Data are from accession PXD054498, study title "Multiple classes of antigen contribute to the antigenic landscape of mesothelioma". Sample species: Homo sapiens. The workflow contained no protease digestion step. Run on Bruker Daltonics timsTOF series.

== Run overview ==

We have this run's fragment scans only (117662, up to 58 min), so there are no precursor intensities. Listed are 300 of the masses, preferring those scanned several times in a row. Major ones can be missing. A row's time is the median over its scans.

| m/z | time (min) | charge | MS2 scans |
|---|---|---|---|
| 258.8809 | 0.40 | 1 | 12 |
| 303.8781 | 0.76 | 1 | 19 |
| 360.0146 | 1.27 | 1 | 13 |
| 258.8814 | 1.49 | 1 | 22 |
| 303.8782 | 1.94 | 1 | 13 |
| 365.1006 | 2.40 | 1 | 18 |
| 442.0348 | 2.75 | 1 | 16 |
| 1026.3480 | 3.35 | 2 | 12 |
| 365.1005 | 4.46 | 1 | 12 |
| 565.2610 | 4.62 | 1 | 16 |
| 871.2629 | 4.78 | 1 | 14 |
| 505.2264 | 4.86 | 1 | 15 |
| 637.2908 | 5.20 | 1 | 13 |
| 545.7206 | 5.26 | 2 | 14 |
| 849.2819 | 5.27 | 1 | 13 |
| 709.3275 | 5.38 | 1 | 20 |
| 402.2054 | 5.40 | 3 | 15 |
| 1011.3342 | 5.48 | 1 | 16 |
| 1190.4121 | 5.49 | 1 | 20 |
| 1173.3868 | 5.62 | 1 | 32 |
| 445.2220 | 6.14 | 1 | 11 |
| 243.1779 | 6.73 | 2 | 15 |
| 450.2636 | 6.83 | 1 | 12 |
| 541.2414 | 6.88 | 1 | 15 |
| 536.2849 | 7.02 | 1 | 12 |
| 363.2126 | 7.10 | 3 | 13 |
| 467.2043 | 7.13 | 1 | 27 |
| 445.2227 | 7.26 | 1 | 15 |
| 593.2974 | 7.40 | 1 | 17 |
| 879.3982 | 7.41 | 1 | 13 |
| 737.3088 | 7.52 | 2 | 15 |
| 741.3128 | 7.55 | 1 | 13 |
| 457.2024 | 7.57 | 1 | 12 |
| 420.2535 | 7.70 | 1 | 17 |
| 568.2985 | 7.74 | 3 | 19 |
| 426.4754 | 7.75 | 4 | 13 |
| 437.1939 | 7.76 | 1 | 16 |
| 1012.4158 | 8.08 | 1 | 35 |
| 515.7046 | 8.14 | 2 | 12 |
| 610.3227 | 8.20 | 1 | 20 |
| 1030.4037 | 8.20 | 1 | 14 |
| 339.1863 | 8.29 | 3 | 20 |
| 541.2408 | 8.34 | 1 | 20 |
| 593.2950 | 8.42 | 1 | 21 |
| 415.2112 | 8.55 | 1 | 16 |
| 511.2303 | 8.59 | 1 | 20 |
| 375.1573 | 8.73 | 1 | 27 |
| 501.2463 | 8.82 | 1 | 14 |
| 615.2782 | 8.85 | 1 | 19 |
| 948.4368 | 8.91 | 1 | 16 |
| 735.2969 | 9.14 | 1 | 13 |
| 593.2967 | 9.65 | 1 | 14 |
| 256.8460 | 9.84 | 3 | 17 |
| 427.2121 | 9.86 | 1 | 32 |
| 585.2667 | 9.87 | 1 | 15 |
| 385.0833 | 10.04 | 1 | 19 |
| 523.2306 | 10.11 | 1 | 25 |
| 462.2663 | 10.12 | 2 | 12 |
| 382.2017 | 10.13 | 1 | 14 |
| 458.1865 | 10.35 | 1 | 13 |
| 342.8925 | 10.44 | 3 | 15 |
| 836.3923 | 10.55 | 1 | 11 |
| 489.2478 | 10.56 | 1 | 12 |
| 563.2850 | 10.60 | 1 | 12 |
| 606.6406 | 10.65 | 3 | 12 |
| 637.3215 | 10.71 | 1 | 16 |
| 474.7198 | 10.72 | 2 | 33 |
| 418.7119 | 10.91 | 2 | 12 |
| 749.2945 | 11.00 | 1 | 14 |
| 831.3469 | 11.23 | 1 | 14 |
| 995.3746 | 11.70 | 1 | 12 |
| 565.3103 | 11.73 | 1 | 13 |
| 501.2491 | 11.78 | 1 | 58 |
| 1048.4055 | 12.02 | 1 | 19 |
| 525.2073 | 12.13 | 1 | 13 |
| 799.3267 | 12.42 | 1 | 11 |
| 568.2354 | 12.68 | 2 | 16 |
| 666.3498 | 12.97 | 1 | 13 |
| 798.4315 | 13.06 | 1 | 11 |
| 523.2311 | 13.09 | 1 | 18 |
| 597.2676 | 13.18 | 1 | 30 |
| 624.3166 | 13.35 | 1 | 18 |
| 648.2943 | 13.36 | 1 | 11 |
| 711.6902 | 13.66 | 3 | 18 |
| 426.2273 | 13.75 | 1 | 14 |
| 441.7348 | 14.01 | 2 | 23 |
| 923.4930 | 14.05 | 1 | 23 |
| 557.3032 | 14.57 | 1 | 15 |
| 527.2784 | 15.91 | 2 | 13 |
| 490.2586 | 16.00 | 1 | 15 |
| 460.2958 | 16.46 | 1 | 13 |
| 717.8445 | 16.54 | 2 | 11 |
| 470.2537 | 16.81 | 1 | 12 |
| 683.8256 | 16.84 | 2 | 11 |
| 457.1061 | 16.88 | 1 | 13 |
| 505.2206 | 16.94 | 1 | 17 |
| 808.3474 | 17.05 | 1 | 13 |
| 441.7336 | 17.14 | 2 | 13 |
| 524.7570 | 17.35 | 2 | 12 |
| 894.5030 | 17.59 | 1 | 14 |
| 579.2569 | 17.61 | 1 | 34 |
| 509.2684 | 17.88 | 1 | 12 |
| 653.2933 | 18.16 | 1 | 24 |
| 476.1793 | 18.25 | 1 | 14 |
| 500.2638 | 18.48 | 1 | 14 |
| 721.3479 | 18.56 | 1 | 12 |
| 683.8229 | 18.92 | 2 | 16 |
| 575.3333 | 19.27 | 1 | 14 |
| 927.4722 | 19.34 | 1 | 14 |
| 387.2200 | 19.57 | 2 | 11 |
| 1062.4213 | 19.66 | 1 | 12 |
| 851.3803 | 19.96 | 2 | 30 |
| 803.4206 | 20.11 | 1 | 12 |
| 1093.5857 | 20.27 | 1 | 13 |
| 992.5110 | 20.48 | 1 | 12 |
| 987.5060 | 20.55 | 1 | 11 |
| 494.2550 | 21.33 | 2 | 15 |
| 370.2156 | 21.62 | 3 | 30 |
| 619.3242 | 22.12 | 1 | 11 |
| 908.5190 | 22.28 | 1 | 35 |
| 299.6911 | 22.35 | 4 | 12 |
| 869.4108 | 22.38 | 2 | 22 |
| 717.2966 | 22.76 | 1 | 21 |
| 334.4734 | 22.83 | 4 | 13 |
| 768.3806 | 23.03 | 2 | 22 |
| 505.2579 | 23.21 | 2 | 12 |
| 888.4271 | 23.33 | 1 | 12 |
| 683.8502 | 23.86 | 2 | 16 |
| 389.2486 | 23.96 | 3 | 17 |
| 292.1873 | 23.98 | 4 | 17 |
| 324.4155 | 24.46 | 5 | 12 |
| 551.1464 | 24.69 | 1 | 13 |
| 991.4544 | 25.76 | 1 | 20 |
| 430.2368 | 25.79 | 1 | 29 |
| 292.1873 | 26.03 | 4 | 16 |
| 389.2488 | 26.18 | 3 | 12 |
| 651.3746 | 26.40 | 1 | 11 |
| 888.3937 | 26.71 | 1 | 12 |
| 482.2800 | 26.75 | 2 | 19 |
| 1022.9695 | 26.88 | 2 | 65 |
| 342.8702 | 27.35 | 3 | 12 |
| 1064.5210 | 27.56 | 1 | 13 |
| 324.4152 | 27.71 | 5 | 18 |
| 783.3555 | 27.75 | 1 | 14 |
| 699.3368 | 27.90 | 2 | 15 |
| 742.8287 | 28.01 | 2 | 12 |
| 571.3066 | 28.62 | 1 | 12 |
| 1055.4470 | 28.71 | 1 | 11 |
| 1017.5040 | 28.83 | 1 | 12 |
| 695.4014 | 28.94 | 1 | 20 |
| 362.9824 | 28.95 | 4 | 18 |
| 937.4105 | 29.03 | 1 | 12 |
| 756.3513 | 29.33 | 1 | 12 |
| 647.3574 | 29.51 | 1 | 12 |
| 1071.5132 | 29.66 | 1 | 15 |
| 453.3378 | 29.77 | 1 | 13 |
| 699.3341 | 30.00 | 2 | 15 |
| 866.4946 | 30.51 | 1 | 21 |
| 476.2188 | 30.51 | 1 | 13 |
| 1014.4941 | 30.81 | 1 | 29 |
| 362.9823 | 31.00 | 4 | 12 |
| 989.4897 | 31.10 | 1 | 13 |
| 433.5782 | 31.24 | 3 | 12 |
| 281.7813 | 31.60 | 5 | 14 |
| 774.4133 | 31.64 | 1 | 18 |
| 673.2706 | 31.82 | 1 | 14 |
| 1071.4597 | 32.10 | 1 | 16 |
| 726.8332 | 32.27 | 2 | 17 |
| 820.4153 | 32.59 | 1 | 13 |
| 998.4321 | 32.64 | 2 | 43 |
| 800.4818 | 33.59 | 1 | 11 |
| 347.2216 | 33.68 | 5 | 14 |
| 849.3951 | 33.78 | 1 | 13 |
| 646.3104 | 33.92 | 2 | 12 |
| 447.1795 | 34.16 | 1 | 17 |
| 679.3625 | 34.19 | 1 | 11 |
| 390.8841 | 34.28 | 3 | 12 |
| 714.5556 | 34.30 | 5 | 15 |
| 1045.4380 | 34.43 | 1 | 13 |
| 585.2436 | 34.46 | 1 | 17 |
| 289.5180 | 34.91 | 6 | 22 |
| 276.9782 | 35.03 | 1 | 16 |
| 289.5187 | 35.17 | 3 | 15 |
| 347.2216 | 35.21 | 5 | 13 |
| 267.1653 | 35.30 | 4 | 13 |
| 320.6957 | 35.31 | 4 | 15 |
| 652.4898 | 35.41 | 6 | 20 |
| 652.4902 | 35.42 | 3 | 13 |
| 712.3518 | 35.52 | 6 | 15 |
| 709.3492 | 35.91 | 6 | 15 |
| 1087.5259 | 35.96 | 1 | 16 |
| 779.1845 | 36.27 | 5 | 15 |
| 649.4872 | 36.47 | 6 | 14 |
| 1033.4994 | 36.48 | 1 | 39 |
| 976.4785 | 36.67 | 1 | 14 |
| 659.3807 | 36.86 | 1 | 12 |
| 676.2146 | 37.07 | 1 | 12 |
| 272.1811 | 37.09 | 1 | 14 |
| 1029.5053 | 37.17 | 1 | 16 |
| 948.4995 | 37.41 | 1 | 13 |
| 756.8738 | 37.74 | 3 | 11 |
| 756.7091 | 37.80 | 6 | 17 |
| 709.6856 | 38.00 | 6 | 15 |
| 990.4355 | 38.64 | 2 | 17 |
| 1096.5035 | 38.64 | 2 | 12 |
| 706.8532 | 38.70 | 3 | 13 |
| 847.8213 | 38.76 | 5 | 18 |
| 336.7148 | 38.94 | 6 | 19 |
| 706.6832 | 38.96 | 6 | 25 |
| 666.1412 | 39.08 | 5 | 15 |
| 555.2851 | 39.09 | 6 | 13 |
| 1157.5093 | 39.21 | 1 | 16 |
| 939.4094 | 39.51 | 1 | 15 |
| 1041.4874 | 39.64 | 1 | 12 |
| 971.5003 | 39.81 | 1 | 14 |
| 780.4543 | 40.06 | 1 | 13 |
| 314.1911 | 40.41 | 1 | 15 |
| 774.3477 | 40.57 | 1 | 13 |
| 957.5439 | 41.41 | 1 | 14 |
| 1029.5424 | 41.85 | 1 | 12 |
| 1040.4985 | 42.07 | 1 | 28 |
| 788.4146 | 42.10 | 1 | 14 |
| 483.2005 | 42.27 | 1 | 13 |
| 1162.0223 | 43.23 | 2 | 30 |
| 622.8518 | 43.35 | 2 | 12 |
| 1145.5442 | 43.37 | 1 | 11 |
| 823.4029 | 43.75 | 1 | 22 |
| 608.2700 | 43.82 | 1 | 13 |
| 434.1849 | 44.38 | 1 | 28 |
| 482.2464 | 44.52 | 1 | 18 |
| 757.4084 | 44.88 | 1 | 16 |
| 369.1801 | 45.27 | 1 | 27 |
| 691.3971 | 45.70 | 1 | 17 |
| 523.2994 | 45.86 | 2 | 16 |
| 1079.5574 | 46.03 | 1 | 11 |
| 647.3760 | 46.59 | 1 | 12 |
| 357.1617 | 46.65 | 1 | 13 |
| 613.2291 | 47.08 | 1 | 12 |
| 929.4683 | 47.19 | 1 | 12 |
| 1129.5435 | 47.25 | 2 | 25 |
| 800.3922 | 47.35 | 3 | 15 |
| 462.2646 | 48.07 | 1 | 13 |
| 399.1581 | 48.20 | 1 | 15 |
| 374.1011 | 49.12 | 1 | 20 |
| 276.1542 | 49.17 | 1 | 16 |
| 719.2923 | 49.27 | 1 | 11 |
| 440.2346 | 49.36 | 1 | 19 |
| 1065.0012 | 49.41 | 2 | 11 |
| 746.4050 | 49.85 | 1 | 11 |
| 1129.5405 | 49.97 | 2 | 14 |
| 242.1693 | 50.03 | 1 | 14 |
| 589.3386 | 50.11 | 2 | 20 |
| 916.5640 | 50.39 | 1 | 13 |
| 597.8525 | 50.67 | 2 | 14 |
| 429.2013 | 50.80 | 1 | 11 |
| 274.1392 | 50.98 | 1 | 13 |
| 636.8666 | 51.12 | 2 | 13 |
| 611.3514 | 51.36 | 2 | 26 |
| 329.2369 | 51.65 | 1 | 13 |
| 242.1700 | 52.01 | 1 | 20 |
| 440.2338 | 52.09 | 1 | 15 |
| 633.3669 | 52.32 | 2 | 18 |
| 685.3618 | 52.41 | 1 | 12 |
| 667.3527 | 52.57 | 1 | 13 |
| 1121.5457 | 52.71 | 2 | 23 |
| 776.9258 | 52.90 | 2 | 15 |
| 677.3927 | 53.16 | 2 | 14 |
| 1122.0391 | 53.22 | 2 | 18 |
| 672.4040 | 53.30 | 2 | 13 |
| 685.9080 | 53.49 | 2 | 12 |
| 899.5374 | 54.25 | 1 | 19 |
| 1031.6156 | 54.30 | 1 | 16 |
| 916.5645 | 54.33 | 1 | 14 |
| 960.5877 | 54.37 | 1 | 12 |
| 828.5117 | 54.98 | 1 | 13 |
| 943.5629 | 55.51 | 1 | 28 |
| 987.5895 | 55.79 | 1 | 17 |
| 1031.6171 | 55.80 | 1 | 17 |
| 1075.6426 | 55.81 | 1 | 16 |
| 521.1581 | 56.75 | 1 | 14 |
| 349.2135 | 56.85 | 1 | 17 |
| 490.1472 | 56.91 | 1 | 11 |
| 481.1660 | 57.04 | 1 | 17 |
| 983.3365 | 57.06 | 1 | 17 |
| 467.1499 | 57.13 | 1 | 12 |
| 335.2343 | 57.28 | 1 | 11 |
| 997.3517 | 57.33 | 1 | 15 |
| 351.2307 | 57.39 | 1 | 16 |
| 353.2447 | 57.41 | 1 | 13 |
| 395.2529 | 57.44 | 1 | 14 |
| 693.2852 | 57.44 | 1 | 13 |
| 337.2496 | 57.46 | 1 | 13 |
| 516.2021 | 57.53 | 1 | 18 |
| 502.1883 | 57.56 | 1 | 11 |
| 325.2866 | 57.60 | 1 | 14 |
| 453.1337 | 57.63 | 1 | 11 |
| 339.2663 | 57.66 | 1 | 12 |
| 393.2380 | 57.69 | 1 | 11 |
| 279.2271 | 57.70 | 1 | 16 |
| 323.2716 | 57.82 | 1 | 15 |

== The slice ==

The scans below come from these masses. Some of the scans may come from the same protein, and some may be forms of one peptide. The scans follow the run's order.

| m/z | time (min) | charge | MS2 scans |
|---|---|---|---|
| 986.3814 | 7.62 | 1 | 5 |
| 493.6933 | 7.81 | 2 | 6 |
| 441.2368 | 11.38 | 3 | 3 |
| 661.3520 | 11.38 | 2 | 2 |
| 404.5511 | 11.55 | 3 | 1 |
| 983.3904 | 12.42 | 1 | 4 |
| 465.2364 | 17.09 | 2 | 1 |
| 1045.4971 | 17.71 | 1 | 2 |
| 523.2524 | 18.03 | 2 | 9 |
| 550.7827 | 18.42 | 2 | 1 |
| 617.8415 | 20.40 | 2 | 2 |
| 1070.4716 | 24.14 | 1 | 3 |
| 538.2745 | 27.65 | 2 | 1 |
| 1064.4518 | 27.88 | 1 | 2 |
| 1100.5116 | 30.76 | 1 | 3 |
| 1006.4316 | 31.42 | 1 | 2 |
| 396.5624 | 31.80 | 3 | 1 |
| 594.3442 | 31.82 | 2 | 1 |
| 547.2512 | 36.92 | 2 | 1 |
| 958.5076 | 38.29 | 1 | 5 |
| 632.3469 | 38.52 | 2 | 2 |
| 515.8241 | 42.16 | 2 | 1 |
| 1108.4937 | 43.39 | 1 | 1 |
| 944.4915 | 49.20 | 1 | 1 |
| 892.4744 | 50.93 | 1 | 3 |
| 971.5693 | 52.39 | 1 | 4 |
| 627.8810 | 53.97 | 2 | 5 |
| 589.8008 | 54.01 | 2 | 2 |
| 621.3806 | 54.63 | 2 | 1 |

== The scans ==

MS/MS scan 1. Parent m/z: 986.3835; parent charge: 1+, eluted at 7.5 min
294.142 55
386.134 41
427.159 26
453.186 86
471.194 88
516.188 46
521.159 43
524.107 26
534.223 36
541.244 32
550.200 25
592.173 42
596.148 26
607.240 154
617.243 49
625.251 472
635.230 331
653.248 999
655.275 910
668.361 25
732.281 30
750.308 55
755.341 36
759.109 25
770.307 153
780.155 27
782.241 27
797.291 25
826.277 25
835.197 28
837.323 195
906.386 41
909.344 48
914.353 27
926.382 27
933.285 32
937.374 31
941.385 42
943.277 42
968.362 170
Fragment ions: 471.194 is y(4), 655.275 is y(6) +PS, 770.307 is y(7) +D, 516.188 is b(5), 653.248 is b(6) +H, 750.308 is b(7) +P, 837.323 is b(8) +S, 453.186 is y(4)-H2O, 635.230 is b(6)-H2O, 732.281 is b(7)-H2O, 625.251 is a(6), 968.362 is precursor-H2O
Proposed sequence: SEDPSHPSM 0.99

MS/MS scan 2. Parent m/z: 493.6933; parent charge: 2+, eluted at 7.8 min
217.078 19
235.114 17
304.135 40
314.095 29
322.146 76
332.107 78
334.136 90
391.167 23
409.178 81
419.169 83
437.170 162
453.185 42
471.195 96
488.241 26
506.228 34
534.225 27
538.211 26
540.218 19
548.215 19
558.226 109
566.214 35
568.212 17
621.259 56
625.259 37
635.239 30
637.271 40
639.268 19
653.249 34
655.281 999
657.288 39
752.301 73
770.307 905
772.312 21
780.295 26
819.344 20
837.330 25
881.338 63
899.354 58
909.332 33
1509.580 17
Same neutral mass as scan 1, in a different charge state and at about the same time. Recurring here: that scan's b(6), b(8), y(4), y(6) and y(7).
Fragment ions: 334.136 is y(3) +PSM, 471.195 is y(4) +H, 558.226 is y(5) +S, 655.281 is y(6) +P, 770.307 is y(7) +D, 899.354 is y(8) +E, 217.078 is b(2) +SE, 332.107 is b(3) +D, 653.249 is b(6) +PSH, 837.330 is b(8) +PS, 419.169 is b(8)++, 453.185 is y(4)-H2O, 540.218 is y(5)-H2O, 637.271 is y(6)-H2O, 752.301 is y(7)-H2O, 881.338 is y(8)-H2O, 314.095 is b(3)-H2O, 635.239 is b(6)-H2O, 625.259 is a(6), 235.114 is internal-HP, 304.135 is internal-PSH-H2O, 322.146 is internal-PSH, 409.178 is internal-SHPS, 437.170 is internal-DPSH, 506.228 is internal-PSHPS
Proposed sequence: SEDPSHPSM 0.99

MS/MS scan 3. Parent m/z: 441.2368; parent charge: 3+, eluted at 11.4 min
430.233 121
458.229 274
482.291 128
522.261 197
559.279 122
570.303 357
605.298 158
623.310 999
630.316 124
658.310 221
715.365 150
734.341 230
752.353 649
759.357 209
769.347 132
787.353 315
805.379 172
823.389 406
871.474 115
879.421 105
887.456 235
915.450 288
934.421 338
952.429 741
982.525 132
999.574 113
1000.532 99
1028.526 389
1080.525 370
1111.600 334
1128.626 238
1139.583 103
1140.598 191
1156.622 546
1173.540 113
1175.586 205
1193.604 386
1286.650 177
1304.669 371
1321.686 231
Fragment ions: 522.261 is y(4), 623.310 is y(5) +T, 752.353 is y(6) +E, 823.389 is y(7) +A, 952.429 is y(8) +E, 1080.525 is y(9) +K, 1193.604 is y(10) +L, 1156.622 is b(10), 605.298 is y(5)-H2O, 734.341 is y(6)-H2O, 805.379 is y(7)-H2O, 934.421 is y(8)-H2O, 1175.586 is y(10)-H2O, 482.291 is b(4)-NH3, 570.303 is b(10)-NH3++, 1128.626 is a(10), 1321.686 is precursor, 458.229 is internal-AETR
Proposed sequence: KLKEAETRAEF 0.99

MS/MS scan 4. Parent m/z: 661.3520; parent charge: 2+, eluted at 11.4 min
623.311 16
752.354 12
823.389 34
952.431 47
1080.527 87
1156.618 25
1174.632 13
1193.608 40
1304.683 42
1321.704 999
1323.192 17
Same neutral mass as scan 3, at another charge and at about the same time. Recurring here: that scan's b(10), y(5), y(6), y(7), y(8), y(9) and y(10).
Fragment ions: 623.311 is y(5), 752.354 is y(6) +E, 823.389 is y(7) +A, 952.431 is y(8) +E, 1080.527 is y(9) +K, 1193.608 is y(10) +L, 1156.618 is b(10), 1321.704 is precursor
Proposed sequence: KLKEAETRAEF 0.99

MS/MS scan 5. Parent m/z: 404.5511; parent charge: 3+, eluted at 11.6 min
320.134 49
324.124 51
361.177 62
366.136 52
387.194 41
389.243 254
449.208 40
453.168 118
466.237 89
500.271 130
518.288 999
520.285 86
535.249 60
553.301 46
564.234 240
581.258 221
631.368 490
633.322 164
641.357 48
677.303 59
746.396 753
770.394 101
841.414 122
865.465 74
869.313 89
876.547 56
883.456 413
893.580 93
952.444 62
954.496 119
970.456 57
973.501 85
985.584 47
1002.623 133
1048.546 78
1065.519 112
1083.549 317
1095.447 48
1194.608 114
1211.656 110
Fragment ions: 389.243 is y(3) +TRL, 518.288 is y(4) +E, 631.368 is y(5) +I, 746.396 is y(6) +D, 883.456 is y(7) +H, 954.496 is y(8) +A, 1083.549 is y(9) +E, 466.237 is b(4), 581.258 is b(5) +D, 500.271 is y(4)-H2O, 865.465 is y(7)-H2O, 1065.519 is y(9)-H2O, 449.208 is b(4)-NH3, 564.234 is b(5)-NH3, 677.303 is b(6)-NH3, 324.124 is internal-AHD, 387.194 is internal-ETR, 453.168 is internal-EAHD
Proposed sequence: KEAHDIETRL 0.99

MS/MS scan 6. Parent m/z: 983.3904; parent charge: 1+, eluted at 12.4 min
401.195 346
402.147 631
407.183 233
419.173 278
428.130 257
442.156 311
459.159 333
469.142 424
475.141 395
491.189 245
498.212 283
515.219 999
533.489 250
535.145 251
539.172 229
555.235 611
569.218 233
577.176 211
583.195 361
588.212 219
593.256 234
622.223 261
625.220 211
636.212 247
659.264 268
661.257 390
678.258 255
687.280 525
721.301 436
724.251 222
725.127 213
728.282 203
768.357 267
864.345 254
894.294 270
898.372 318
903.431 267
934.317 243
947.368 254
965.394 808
Fragment ions: 469.142 is y(4), 583.195 is y(5) +N, 401.195 is b(4), 687.280 is b(7) +NGD, 678.258 is y(6)-H2O, 498.212 is b(5)-NH3, 555.235 is b(6)-NH3, 965.394 is precursor-H2O
Proposed sequence: ATDINGDDY 0.90

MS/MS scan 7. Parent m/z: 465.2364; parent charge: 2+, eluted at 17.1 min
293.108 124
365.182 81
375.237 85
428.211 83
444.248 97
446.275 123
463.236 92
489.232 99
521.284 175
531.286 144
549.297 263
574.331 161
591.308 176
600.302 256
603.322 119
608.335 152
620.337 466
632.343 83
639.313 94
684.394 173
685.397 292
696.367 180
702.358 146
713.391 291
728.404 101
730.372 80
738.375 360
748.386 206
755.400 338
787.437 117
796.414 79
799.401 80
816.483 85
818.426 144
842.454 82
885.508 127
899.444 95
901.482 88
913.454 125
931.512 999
Fragment ions: 608.335 is y(5), 755.400 is y(6) +F, 549.297 is b(5), 620.337 is b(6) +A, 748.386 is b(7) +Q, 293.108 is y(2)-NH3, 591.308 is y(5)-NH3, 738.375 is y(6)-NH3, 531.286 is b(5)-H2O, 730.372 is b(7)-H2O, 375.237 is internal-FKV, 446.275 is internal-FKVA
Proposed sequence: SSFKVAQY 0.99

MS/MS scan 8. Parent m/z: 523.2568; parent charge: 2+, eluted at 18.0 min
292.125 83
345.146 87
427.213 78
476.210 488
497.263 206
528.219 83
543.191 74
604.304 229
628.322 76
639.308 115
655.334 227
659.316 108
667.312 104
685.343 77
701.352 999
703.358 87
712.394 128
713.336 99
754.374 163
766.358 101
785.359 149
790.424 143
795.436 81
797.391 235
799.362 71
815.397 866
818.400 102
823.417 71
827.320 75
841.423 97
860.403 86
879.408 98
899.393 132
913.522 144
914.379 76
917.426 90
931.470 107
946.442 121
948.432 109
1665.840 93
Fragment ions: 292.125 is y(2) +SW, 476.210 is y(4) +PS, 604.304 is y(5) +K, 701.352 is y(6) +P, 815.397 is y(7) +N, 946.442 is y(8) +M, 345.146 is b(3) +VMN, 754.374 is b(7), 841.423 is b(8) +S, 797.391 is y(7)-H2O, 823.417 is b(8)-H2O, 497.263 is internal-PKPSS
Proposed sequence: VMNPKPSSW 0.99

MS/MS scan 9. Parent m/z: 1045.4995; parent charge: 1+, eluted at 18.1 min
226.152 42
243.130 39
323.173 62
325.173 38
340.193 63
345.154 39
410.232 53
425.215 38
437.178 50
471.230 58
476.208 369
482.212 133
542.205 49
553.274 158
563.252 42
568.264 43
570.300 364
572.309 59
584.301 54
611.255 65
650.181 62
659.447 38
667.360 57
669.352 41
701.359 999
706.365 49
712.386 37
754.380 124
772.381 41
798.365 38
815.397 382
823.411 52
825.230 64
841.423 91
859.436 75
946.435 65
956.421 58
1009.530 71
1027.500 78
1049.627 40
Same neutral mass as scan 8, in a different charge state and at about the same time. Recurring here: that scan's b(3), b(7), b(8), y(4), y(6), y(7) and y(8).
Fragment ions: 476.208 is y(4), 701.359 is y(6) +PK, 815.397 is y(7) +N, 946.435 is y(8) +M, 345.154 is b(3) +VMN, 570.300 is b(5) +PK, 667.360 is b(6) +P, 754.380 is b(7) +S, 841.423 is b(8) +S, 798.365 is y(7)-NH3, 553.274 is b(5)-NH3, 823.411 is b(8)-H2O, 1027.500 is precursor-H2O, 226.152 is internal-PK, 340.193 is internal-NPK, 410.232 is internal-PKPS, 471.230 is internal-MNPK
Proposed sequence: VMNPKPSSW 0.99

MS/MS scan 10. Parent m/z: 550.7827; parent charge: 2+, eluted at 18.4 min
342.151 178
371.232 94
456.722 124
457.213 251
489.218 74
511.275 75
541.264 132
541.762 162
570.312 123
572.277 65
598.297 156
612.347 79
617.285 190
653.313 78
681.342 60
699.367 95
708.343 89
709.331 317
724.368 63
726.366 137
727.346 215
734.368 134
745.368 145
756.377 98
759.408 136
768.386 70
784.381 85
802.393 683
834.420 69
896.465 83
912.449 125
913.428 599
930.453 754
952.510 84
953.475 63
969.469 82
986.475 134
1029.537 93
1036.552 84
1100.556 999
Fragment ions: 342.151 is y(2) +HW, 489.218 is y(3) +F, 617.285 is y(4) +Q, 745.368 is y(5) +K, 802.393 is y(6) +G, 930.453 is y(7) +Q, 1029.537 is y(8) +V, 612.347 is b(6), 759.408 is b(7) +F, 896.465 is b(8) +H, 913.428 is y(7)-NH3, 457.213 is y(7)-NH3++, 541.762 is precursor-H2O++, 1100.556 is precursor
Proposed sequence: AVQGKQFHW 0.99

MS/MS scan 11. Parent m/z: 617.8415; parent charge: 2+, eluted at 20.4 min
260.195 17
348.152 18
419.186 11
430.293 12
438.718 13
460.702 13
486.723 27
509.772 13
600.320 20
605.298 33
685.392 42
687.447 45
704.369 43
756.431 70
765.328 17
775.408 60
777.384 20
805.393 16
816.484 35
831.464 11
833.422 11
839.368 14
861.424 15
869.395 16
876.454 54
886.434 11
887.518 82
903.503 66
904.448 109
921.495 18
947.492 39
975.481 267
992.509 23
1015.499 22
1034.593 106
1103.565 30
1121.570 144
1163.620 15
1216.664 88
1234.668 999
Fragment ions: 260.195 is y(2) +KL, 430.293 is y(4) +VA, 687.447 is y(6) +RT, 816.484 is y(7) +E, 887.518 is y(8) +A, 1034.593 is y(9) +F, 1163.620 is y(10) +E, 348.152 is b(3) +AEF, 419.186 is b(4) +A, 805.393 is b(7) +ERT, 904.448 is b(8) +V, 975.481 is b(9) +A, 1103.565 is b(10) +K, 886.434 is b(8)-H2O, 777.384 is a(7), 876.454 is a(8), 947.492 is a(9), 1234.668 is precursor
Proposed sequence: AEFAERTVAKL 0.99

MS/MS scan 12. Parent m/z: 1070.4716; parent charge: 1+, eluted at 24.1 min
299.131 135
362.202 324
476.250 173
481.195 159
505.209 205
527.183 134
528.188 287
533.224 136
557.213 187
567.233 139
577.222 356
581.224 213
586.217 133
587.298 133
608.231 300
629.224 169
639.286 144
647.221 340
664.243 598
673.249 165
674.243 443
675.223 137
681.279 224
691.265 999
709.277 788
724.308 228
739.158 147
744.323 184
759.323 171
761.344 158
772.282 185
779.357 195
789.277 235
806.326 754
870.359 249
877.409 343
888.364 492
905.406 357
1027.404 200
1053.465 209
Fragment ions: 362.202 is y(3) +PVF, 476.250 is y(4) +N, 709.277 is b(6), 806.326 is b(7) +P, 905.406 is b(8) +V, 761.344 is y(7)-NH3, 577.222 is b(5)-H2O, 691.265 is b(6)-H2O, 888.364 is b(8)-NH3, 681.279 is a(6), 877.409 is a(8), 1053.465 is precursor-NH3, 299.131 is internal-SNP
Proposed sequence: YESQSNPVF 0.99

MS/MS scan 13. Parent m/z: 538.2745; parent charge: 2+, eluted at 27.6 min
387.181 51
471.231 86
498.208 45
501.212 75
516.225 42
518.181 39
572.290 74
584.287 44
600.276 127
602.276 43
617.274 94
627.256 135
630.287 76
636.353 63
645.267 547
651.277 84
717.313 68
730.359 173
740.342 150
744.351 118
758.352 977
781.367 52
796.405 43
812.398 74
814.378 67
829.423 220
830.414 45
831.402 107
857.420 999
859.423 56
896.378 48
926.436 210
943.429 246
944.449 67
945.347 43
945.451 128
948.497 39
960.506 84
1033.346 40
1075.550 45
Fragment ions: 387.181 is b(3) +KEE, 516.225 is b(4) +E, 645.267 is b(5) +E, 758.352 is b(6) +L, 857.420 is b(7) +V, 944.449 is b(8) +S, 627.256 is b(5)-H2O, 740.342 is b(6)-H2O, 926.436 is b(8)-H2O, 617.274 is a(5), 730.359 is a(6), 829.423 is a(7), 1075.550 is precursor, 501.212 is internal-EEEL, 830.414 is a(7) isotope
Proposed sequence: KEEEELVSL 0.99

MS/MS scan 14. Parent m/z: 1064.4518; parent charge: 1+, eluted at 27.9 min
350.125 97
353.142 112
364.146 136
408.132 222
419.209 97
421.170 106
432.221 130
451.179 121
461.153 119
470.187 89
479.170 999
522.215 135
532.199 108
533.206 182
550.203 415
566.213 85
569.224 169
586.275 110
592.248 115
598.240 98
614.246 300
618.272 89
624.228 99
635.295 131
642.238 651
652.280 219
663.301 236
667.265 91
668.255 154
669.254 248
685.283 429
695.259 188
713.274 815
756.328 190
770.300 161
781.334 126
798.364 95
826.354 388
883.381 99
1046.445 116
Fragment ions: 586.275 is y(5), 350.125 is b(3) +YAD, 479.170 is b(4) +E, 642.238 is b(5) +Y, 713.274 is b(6) +A, 826.354 is b(7) +I, 883.381 is b(8) +G, 461.153 is b(4)-H2O, 624.228 is b(5)-H2O, 695.259 is b(6)-H2O, 451.179 is a(4), 614.246 is a(5), 685.283 is a(6), 798.364 is a(7), 1046.445 is precursor-H2O, 364.146 is internal-EYA, 408.132 is internal-DEY
Proposed sequence: YADEYAIGY 0.99

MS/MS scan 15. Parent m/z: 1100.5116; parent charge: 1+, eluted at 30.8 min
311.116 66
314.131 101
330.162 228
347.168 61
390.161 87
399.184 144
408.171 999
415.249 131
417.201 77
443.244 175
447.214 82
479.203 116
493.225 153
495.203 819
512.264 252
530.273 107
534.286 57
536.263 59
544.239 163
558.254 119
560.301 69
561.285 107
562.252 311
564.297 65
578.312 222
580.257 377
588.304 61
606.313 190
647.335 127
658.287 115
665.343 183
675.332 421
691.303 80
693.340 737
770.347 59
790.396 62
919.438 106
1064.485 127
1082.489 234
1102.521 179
Fragment ions: 311.116 is y(2) +EY, 408.171 is y(3) +P, 495.203 is y(4) +S, 658.287 is y(5) +Y, 330.162 is b(3) +LTD, 443.244 is b(4) +L, 606.313 is b(5) +Y, 693.340 is b(6) +S, 790.396 is b(7) +P, 919.438 is b(8) +E, 390.161 is y(3)-H2O, 588.304 is b(5)-H2O, 675.332 is b(6)-H2O, 415.249 is a(4), 578.312 is a(5), 665.343 is a(6), 1082.489 is precursor-H2O, 314.131 is internal-SPE, 479.203 is internal-DLYS, 493.225 is internal-TDLY
Proposed sequence: LTDLYSPEY 0.99

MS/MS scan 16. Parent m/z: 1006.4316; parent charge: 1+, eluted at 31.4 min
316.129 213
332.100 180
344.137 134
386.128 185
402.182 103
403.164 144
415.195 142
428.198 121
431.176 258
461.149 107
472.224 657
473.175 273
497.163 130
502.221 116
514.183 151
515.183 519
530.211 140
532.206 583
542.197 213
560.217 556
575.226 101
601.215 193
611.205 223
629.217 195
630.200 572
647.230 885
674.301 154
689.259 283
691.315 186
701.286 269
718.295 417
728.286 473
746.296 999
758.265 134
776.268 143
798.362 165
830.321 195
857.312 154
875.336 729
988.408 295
Fragment ions: 691.315 is y(6), 316.129 is b(2) +WE, 403.164 is b(3) +S, 532.206 is b(4) +E, 647.230 is b(5) +D, 746.296 is b(6) +V, 875.336 is b(7) +E, 514.183 is b(4)-H2O, 629.217 is b(5)-H2O, 728.286 is b(6)-H2O, 857.312 is b(7)-H2O, 718.295 is a(6), 988.408 is precursor-H2O, 431.176 is internal-SEDV, 461.149 is internal-ESED
Proposed sequence: WESEDVEI 0.99

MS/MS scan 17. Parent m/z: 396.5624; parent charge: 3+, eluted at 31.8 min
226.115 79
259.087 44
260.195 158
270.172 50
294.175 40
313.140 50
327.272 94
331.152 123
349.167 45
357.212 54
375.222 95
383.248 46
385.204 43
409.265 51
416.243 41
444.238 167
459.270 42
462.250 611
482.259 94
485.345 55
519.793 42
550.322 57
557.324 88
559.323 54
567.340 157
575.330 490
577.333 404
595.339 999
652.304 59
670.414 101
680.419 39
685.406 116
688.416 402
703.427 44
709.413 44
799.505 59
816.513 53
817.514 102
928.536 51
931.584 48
Fragment ions: 260.195 is y(2) +KL, 375.222 is y(3) +D, 462.250 is y(4) +S, 575.330 is y(5) +L, 688.416 is y(6) +L, 816.513 is y(7) +K, 259.087 is b(2) +EE, 357.212 is y(3)-H2O, 444.238 is y(4)-H2O, 557.324 is y(5)-H2O, 670.414 is y(6)-H2O, 799.505 is y(7)-NH3, 482.259 is b(4)-H2O, 595.339 is b(5)-H2O, 709.413 is b(6)-NH3, 519.793 is b(9)-H2O++, 331.152 is internal-SDK
Proposed sequence: EEIKLLSDKL 0.99

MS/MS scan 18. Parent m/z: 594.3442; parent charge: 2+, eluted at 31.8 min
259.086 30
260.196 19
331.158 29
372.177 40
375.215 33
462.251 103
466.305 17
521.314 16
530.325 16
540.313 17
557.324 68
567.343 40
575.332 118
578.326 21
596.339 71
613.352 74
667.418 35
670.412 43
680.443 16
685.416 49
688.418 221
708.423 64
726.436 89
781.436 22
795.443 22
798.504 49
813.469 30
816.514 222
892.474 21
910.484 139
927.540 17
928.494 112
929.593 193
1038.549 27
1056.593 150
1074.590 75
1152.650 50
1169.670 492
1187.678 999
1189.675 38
The same neutral mass as scan 17, at another charge and at about the same time. Recurring here: that scan's b(2), y(2), y(3), y(4), y(5), y(6) and y(7).
Fragment ions: 260.196 is y(2) +KL, 375.215 is y(3) +D, 462.251 is y(4) +S, 575.332 is y(5) +L, 688.418 is y(6) +L, 816.514 is y(7) +K, 929.593 is y(8) +I, 259.086 is b(2) +EE, 372.177 is b(3) +I, 613.352 is b(5) +KL, 726.436 is b(6) +L, 813.469 is b(7) +S, 928.494 is b(8) +D, 1056.593 is b(9) +K, 557.324 is y(5)-H2O, 670.412 is y(6)-H2O, 798.504 is y(7)-H2O, 521.314 is y(9)-NH3++, 596.339 is b(5)-NH3, 708.423 is b(6)-H2O, 795.443 is b(7)-H2O, 910.484 is b(8)-H2O, 1187.678 is precursor, 331.158 is internal-SDK
Proposed sequence: EEIKLLSDKL 0.99

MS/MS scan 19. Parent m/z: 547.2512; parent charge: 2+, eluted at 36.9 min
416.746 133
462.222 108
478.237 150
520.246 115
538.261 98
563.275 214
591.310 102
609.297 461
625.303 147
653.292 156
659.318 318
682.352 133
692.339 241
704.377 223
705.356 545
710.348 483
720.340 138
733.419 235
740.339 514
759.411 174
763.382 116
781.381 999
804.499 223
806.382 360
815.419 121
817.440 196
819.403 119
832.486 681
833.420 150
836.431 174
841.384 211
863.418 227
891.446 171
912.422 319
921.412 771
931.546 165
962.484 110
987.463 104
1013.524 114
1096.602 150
Fragment ions: 659.318 is y(5), 806.382 is y(6) +F, 921.412 is y(7) +D, 563.275 is b(5), 710.348 is b(6) +F, 781.381 is b(7) +A, 912.422 is b(8) +M, 692.339 is b(6)-H2O, 682.352 is a(6), 538.261 is internal-DFKF
Proposed sequence: ATDFKFAMY 0.99

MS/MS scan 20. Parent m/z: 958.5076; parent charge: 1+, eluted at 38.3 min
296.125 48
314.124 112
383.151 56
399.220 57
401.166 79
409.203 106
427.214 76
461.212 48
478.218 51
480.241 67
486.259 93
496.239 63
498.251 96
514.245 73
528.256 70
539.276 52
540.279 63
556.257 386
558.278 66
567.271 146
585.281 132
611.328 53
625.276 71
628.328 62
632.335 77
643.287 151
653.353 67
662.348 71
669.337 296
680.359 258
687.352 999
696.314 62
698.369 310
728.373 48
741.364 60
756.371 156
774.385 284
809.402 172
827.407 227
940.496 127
Fragment ions: 687.352 is y(6), 774.385 is y(7) +S, 498.251 is b(5), 585.281 is b(6) +S, 698.369 is b(7) +L, 827.407 is b(8) +E, 669.337 is y(6)-H2O, 756.371 is y(7)-H2O, 480.241 is b(5)-H2O, 567.271 is b(6)-H2O, 680.359 is b(7)-H2O, 809.402 is b(8)-H2O, 940.496 is precursor-H2O, 401.166 is internal-SPES, 427.214 is internal-PESL, 556.257 is internal-PESLE
Proposed sequence: LASPESLEL 0.99

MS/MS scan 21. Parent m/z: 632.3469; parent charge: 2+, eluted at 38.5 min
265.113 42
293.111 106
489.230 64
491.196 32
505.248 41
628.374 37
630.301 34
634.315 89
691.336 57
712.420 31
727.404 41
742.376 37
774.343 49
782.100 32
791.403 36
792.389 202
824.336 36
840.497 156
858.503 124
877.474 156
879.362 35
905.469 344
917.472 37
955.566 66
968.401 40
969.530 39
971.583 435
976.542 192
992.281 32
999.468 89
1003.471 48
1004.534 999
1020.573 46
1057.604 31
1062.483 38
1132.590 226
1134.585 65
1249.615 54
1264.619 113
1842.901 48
Fragment ions: 858.503 is y(7), 971.583 is y(8) +I, 293.111 is b(2) +YE, 691.336 is b(5) +IER, 792.389 is b(6) +T, 905.469 is b(7) +I, 1004.534 is b(8) +V, 1132.590 is b(9) +Q, 840.497 is y(7)-H2O, 265.113 is a(2), 877.474 is a(7), 976.542 is a(8)
Proposed sequence: YEIERTIVQL 0.99

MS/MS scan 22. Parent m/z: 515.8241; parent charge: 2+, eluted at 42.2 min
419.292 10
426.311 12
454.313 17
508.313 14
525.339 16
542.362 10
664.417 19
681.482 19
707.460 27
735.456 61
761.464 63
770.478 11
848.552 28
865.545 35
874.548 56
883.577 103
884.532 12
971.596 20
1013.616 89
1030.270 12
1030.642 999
Fragment ions: 761.464 is y(7), 874.548 is y(8) +L, 454.313 is b(4), 664.417 is b(6)-NH3, 735.456 is b(7)-NH3, 848.552 is b(8)-NH3, 426.311 is a(4), 1030.642 is precursor
Proposed sequence: RLALARALF 0.99

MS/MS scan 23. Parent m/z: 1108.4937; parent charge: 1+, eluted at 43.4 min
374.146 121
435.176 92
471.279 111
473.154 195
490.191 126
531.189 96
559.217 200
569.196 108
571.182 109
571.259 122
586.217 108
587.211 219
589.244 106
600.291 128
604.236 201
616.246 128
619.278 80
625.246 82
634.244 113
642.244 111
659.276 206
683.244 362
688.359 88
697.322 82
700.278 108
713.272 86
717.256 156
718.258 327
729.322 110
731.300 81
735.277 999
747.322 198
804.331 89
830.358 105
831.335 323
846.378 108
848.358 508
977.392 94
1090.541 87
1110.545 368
Fragment ions: 490.191 is b(4), 604.236 is b(5) +N, 735.277 is b(6) +M, 848.358 is b(7) +I, 977.392 is b(8) +E, 586.217 is b(5)-H2O, 587.211 is b(5)-NH3, 717.256 is b(6)-H2O, 718.258 is b(6)-NH3, 830.358 is b(7)-H2O, 831.335 is b(7)-NH3, 374.146 is internal-MQN
Proposed sequence: TEMQNMIEL 0.99

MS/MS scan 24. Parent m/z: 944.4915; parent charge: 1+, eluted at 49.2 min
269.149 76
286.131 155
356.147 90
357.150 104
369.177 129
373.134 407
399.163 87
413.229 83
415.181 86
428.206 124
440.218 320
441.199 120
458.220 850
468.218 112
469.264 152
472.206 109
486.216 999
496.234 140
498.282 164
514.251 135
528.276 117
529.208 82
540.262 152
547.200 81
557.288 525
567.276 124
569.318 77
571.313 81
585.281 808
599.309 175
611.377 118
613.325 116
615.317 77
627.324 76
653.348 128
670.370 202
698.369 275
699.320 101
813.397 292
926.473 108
Fragment ions: 373.134 is b(4), 486.216 is b(5) +I, 585.281 is b(6) +V, 698.369 is b(7) +L, 813.397 is b(8) +D, 611.377 is y(6)-H2O, 567.276 is b(6)-H2O, 458.220 is a(5), 557.288 is a(6), 670.370 is a(7), 926.473 is precursor-H2O, 415.181 is internal-EDGI
Proposed sequence: AEDGIVLDL 0.99

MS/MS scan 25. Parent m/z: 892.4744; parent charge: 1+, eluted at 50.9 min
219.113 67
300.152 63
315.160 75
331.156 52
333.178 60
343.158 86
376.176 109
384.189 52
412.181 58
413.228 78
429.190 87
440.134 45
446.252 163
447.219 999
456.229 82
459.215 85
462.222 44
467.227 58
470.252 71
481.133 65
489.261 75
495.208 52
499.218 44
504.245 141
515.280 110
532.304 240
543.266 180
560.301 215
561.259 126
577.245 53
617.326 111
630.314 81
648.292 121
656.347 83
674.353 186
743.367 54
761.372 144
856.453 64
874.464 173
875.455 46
Fragment ions: 333.178 is y(4), 446.252 is y(5) +I, 219.113 is b(2) +FA, 447.219 is b(4) +ID, 560.301 is b(5) +I, 617.326 is b(6) +G, 674.353 is b(7) +G, 761.372 is b(8) +S, 315.160 is y(4)-H2O, 543.266 is y(6)-H2O, 656.347 is b(7)-H2O, 743.367 is b(8)-H2O, 532.304 is a(5), 874.464 is precursor-H2O, 875.455 is precursor-NH3, 300.152 is internal-AID, 343.158 is internal-DIGG
Proposed sequence: FAIDIGGSL 0.99

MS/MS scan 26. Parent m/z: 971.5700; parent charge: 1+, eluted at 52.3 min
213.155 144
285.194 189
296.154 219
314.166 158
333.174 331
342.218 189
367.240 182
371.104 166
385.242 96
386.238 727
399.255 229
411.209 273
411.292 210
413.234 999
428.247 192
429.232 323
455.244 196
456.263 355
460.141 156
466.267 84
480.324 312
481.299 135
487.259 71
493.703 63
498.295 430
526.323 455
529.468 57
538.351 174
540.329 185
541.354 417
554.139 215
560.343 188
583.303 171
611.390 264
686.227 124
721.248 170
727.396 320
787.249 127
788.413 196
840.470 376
Fragment ions: 333.174 is y(3) +NSL, 314.166 is b(3) +IEA, 413.234 is b(4) +V, 526.323 is b(5) +L, 840.470 is b(8) +LNS, 428.247 is y(4)-H2O, 429.232 is y(4)-NH3, 385.242 is a(4)
Proposed sequence: IEAVLLNSL 0.98

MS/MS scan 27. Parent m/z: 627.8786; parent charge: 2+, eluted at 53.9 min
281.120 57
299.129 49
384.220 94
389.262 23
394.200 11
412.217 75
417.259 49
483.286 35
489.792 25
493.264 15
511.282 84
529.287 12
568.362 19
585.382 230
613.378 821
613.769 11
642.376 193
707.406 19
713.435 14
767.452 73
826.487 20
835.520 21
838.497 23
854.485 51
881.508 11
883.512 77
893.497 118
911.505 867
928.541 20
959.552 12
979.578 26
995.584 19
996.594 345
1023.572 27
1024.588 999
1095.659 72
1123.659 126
Fragment ions: 642.376 is y(7), 838.497 is y(9) +PV, 417.259 is b(3) +RLF, 613.378 is b(5) +PV, 767.452 is b(7) +PG, 854.485 is b(8) +S, 911.505 is b(9) +G, 1024.588 is b(10) +L, 1123.659 is b(11) +V, 893.497 is b(9)-H2O, 389.262 is a(3), 585.382 is a(5), 826.487 is a(8), 883.512 is a(9), 996.594 is a(10), 1095.659 is a(11), 299.129 is internal-PGSG, 412.217 is internal-PGSGL, 511.282 is internal-PGSGLV
Proposed sequence: RLFPVPGSGLVL 0.99

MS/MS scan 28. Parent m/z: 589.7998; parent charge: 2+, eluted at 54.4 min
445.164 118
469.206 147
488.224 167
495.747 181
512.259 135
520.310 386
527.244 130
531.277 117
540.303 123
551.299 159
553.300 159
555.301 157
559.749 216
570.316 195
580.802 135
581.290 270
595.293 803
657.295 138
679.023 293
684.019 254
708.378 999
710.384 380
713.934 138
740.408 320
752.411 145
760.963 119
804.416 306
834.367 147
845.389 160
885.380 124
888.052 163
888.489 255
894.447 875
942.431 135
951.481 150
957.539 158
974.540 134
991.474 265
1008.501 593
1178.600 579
Fragment ions: 595.293 is y(4), 708.378 is y(5) +L, 894.447 is y(6) +W, 1008.501 is y(7) +N, 740.408 is b(6), 974.540 is b(8) +FS, 991.474 is y(7)-NH3, 495.747 is y(7)-H2O++, 580.802 is precursor-H2O++, 581.290 is precursor-NH3++, 1178.600 is precursor, 570.316 is internal-NWLR
Proposed sequence: GLNWLRFSW 0.99

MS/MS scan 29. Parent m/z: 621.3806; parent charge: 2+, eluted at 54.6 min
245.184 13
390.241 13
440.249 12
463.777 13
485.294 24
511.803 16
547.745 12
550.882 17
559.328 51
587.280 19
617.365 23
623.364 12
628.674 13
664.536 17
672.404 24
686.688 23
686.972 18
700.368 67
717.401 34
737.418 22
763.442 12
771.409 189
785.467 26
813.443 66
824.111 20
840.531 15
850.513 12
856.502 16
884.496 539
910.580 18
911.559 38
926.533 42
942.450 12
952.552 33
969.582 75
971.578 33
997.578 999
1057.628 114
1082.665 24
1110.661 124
Fragment ions: 245.184 is y(2) +LL, 910.580 is y(8), 1057.628 is y(9) +F, 559.328 is b(5), 771.409 is b(7) +PD, 884.496 is b(8) +L, 997.578 is b(9) +L, 1110.661 is b(10) +L, 856.502 is a(8), 969.582 is a(9), 1082.665 is a(10)
Proposed sequence: ALFARPDLLLL 0.98

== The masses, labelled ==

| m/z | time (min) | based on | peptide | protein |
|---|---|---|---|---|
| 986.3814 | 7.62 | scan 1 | SEDPSHPSM | CHD4 |
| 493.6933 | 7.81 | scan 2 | SEDPSHPSM | CHD4 |
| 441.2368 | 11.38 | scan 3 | KLKEAETRAEF | TPM4 (or a close relative) |
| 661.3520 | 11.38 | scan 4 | KLKEAETRAEF | TPM4 (or a close relative) |
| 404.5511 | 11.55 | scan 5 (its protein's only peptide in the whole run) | KEAHDIETRL | PXDC1 (rests on one peptide) |
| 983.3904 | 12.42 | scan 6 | ATDINGDDY | ITGAV |
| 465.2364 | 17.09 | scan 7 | SSFKVAQY | CHD4 (or a close relative) |
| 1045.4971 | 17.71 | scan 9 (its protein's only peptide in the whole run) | VMNPKPSSW | WWTR1 (rests on one peptide) |
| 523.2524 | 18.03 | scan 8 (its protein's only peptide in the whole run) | VMNPKPSSW | WWTR1 (rests on one peptide) |
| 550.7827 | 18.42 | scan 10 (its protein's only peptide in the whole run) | AVQGKQFHW | ITGB8 (rests on one peptide) |
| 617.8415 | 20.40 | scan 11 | AEFAERTVAKL | TPM4 |
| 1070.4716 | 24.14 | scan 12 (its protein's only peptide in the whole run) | YESQSNPVF | CLCC1 (rests on one peptide) |
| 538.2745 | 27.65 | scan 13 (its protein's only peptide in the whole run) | KEEEELVSL | TNNT2 (rests on one peptide) |
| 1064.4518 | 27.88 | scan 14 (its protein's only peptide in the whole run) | YADEYAIGY | KAT2A (or a close relative) (rests on one peptide) |
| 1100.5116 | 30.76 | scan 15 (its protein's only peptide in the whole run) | LTDLYSPEY | SEPTIN7 (rests on one peptide) |
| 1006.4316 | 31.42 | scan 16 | WESEDVEI | CHD4 |
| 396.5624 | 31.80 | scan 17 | EEIKLLSDKL | TPM4 |
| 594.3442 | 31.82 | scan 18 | EEIKLLSDKL | TPM4 |
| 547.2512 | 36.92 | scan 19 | ATDFKFAMY | CCND2 |
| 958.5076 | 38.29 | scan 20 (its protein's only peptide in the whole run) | LASPESLEL | SRCAP (rests on one peptide) |
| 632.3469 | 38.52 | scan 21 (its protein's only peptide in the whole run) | YEIERTIVQL | BCAS2 (rests on one peptide) |
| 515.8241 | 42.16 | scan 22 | RLALARALF | ABCF3 |
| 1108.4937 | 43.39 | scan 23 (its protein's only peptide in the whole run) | TEMQNMIEL | RBM12 (rests on one peptide) |
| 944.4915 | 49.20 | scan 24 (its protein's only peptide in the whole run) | AEDGIVLDL | PBLD (rests on one peptide) |
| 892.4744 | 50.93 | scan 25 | FAIDIGGSL | PANK4 |
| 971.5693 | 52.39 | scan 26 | IEAVLLNSL | CCND2 |
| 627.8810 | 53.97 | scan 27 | RLFPVPGSGLVL | LAMP2 |
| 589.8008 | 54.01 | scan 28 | GLNWLRFSW | CHD4 (or a close relative) |
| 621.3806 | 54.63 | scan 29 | ALFARPDLLLL | ABCF3 |

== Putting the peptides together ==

- Scans 1, 2, 7, 16 and 28: 4 peptides of Chromodomain-helicase-DNA-binding protein 4 (CHD4, Q14839). These scans cover residues 654-661, 733-741, 1278-1285 and 1808-1816 of its 1912 residues. 2 of the peptides could also come from a close relative.
- Scans 3, 4, 11, 17 and 18: 3 peptides of Tropomyosin alpha-4 chain (TPM4, P67936). These scans cover residues 187-213 of its 248 residues. 1 of the peptides could also come from a close relative.
- Scans 19 and 26: 2 peptides of G1/S-specific cyclin-D2 (CCND2, P30279). These scans cover residues 189-197 and 250-258 of its 289 residues.
- Scans 22 and 29: 2 peptides of ATP-binding cassette sub-family F member 3 (ABCF3, Q9NUQ8). These scans cover residues 335-351 of its 709 residues.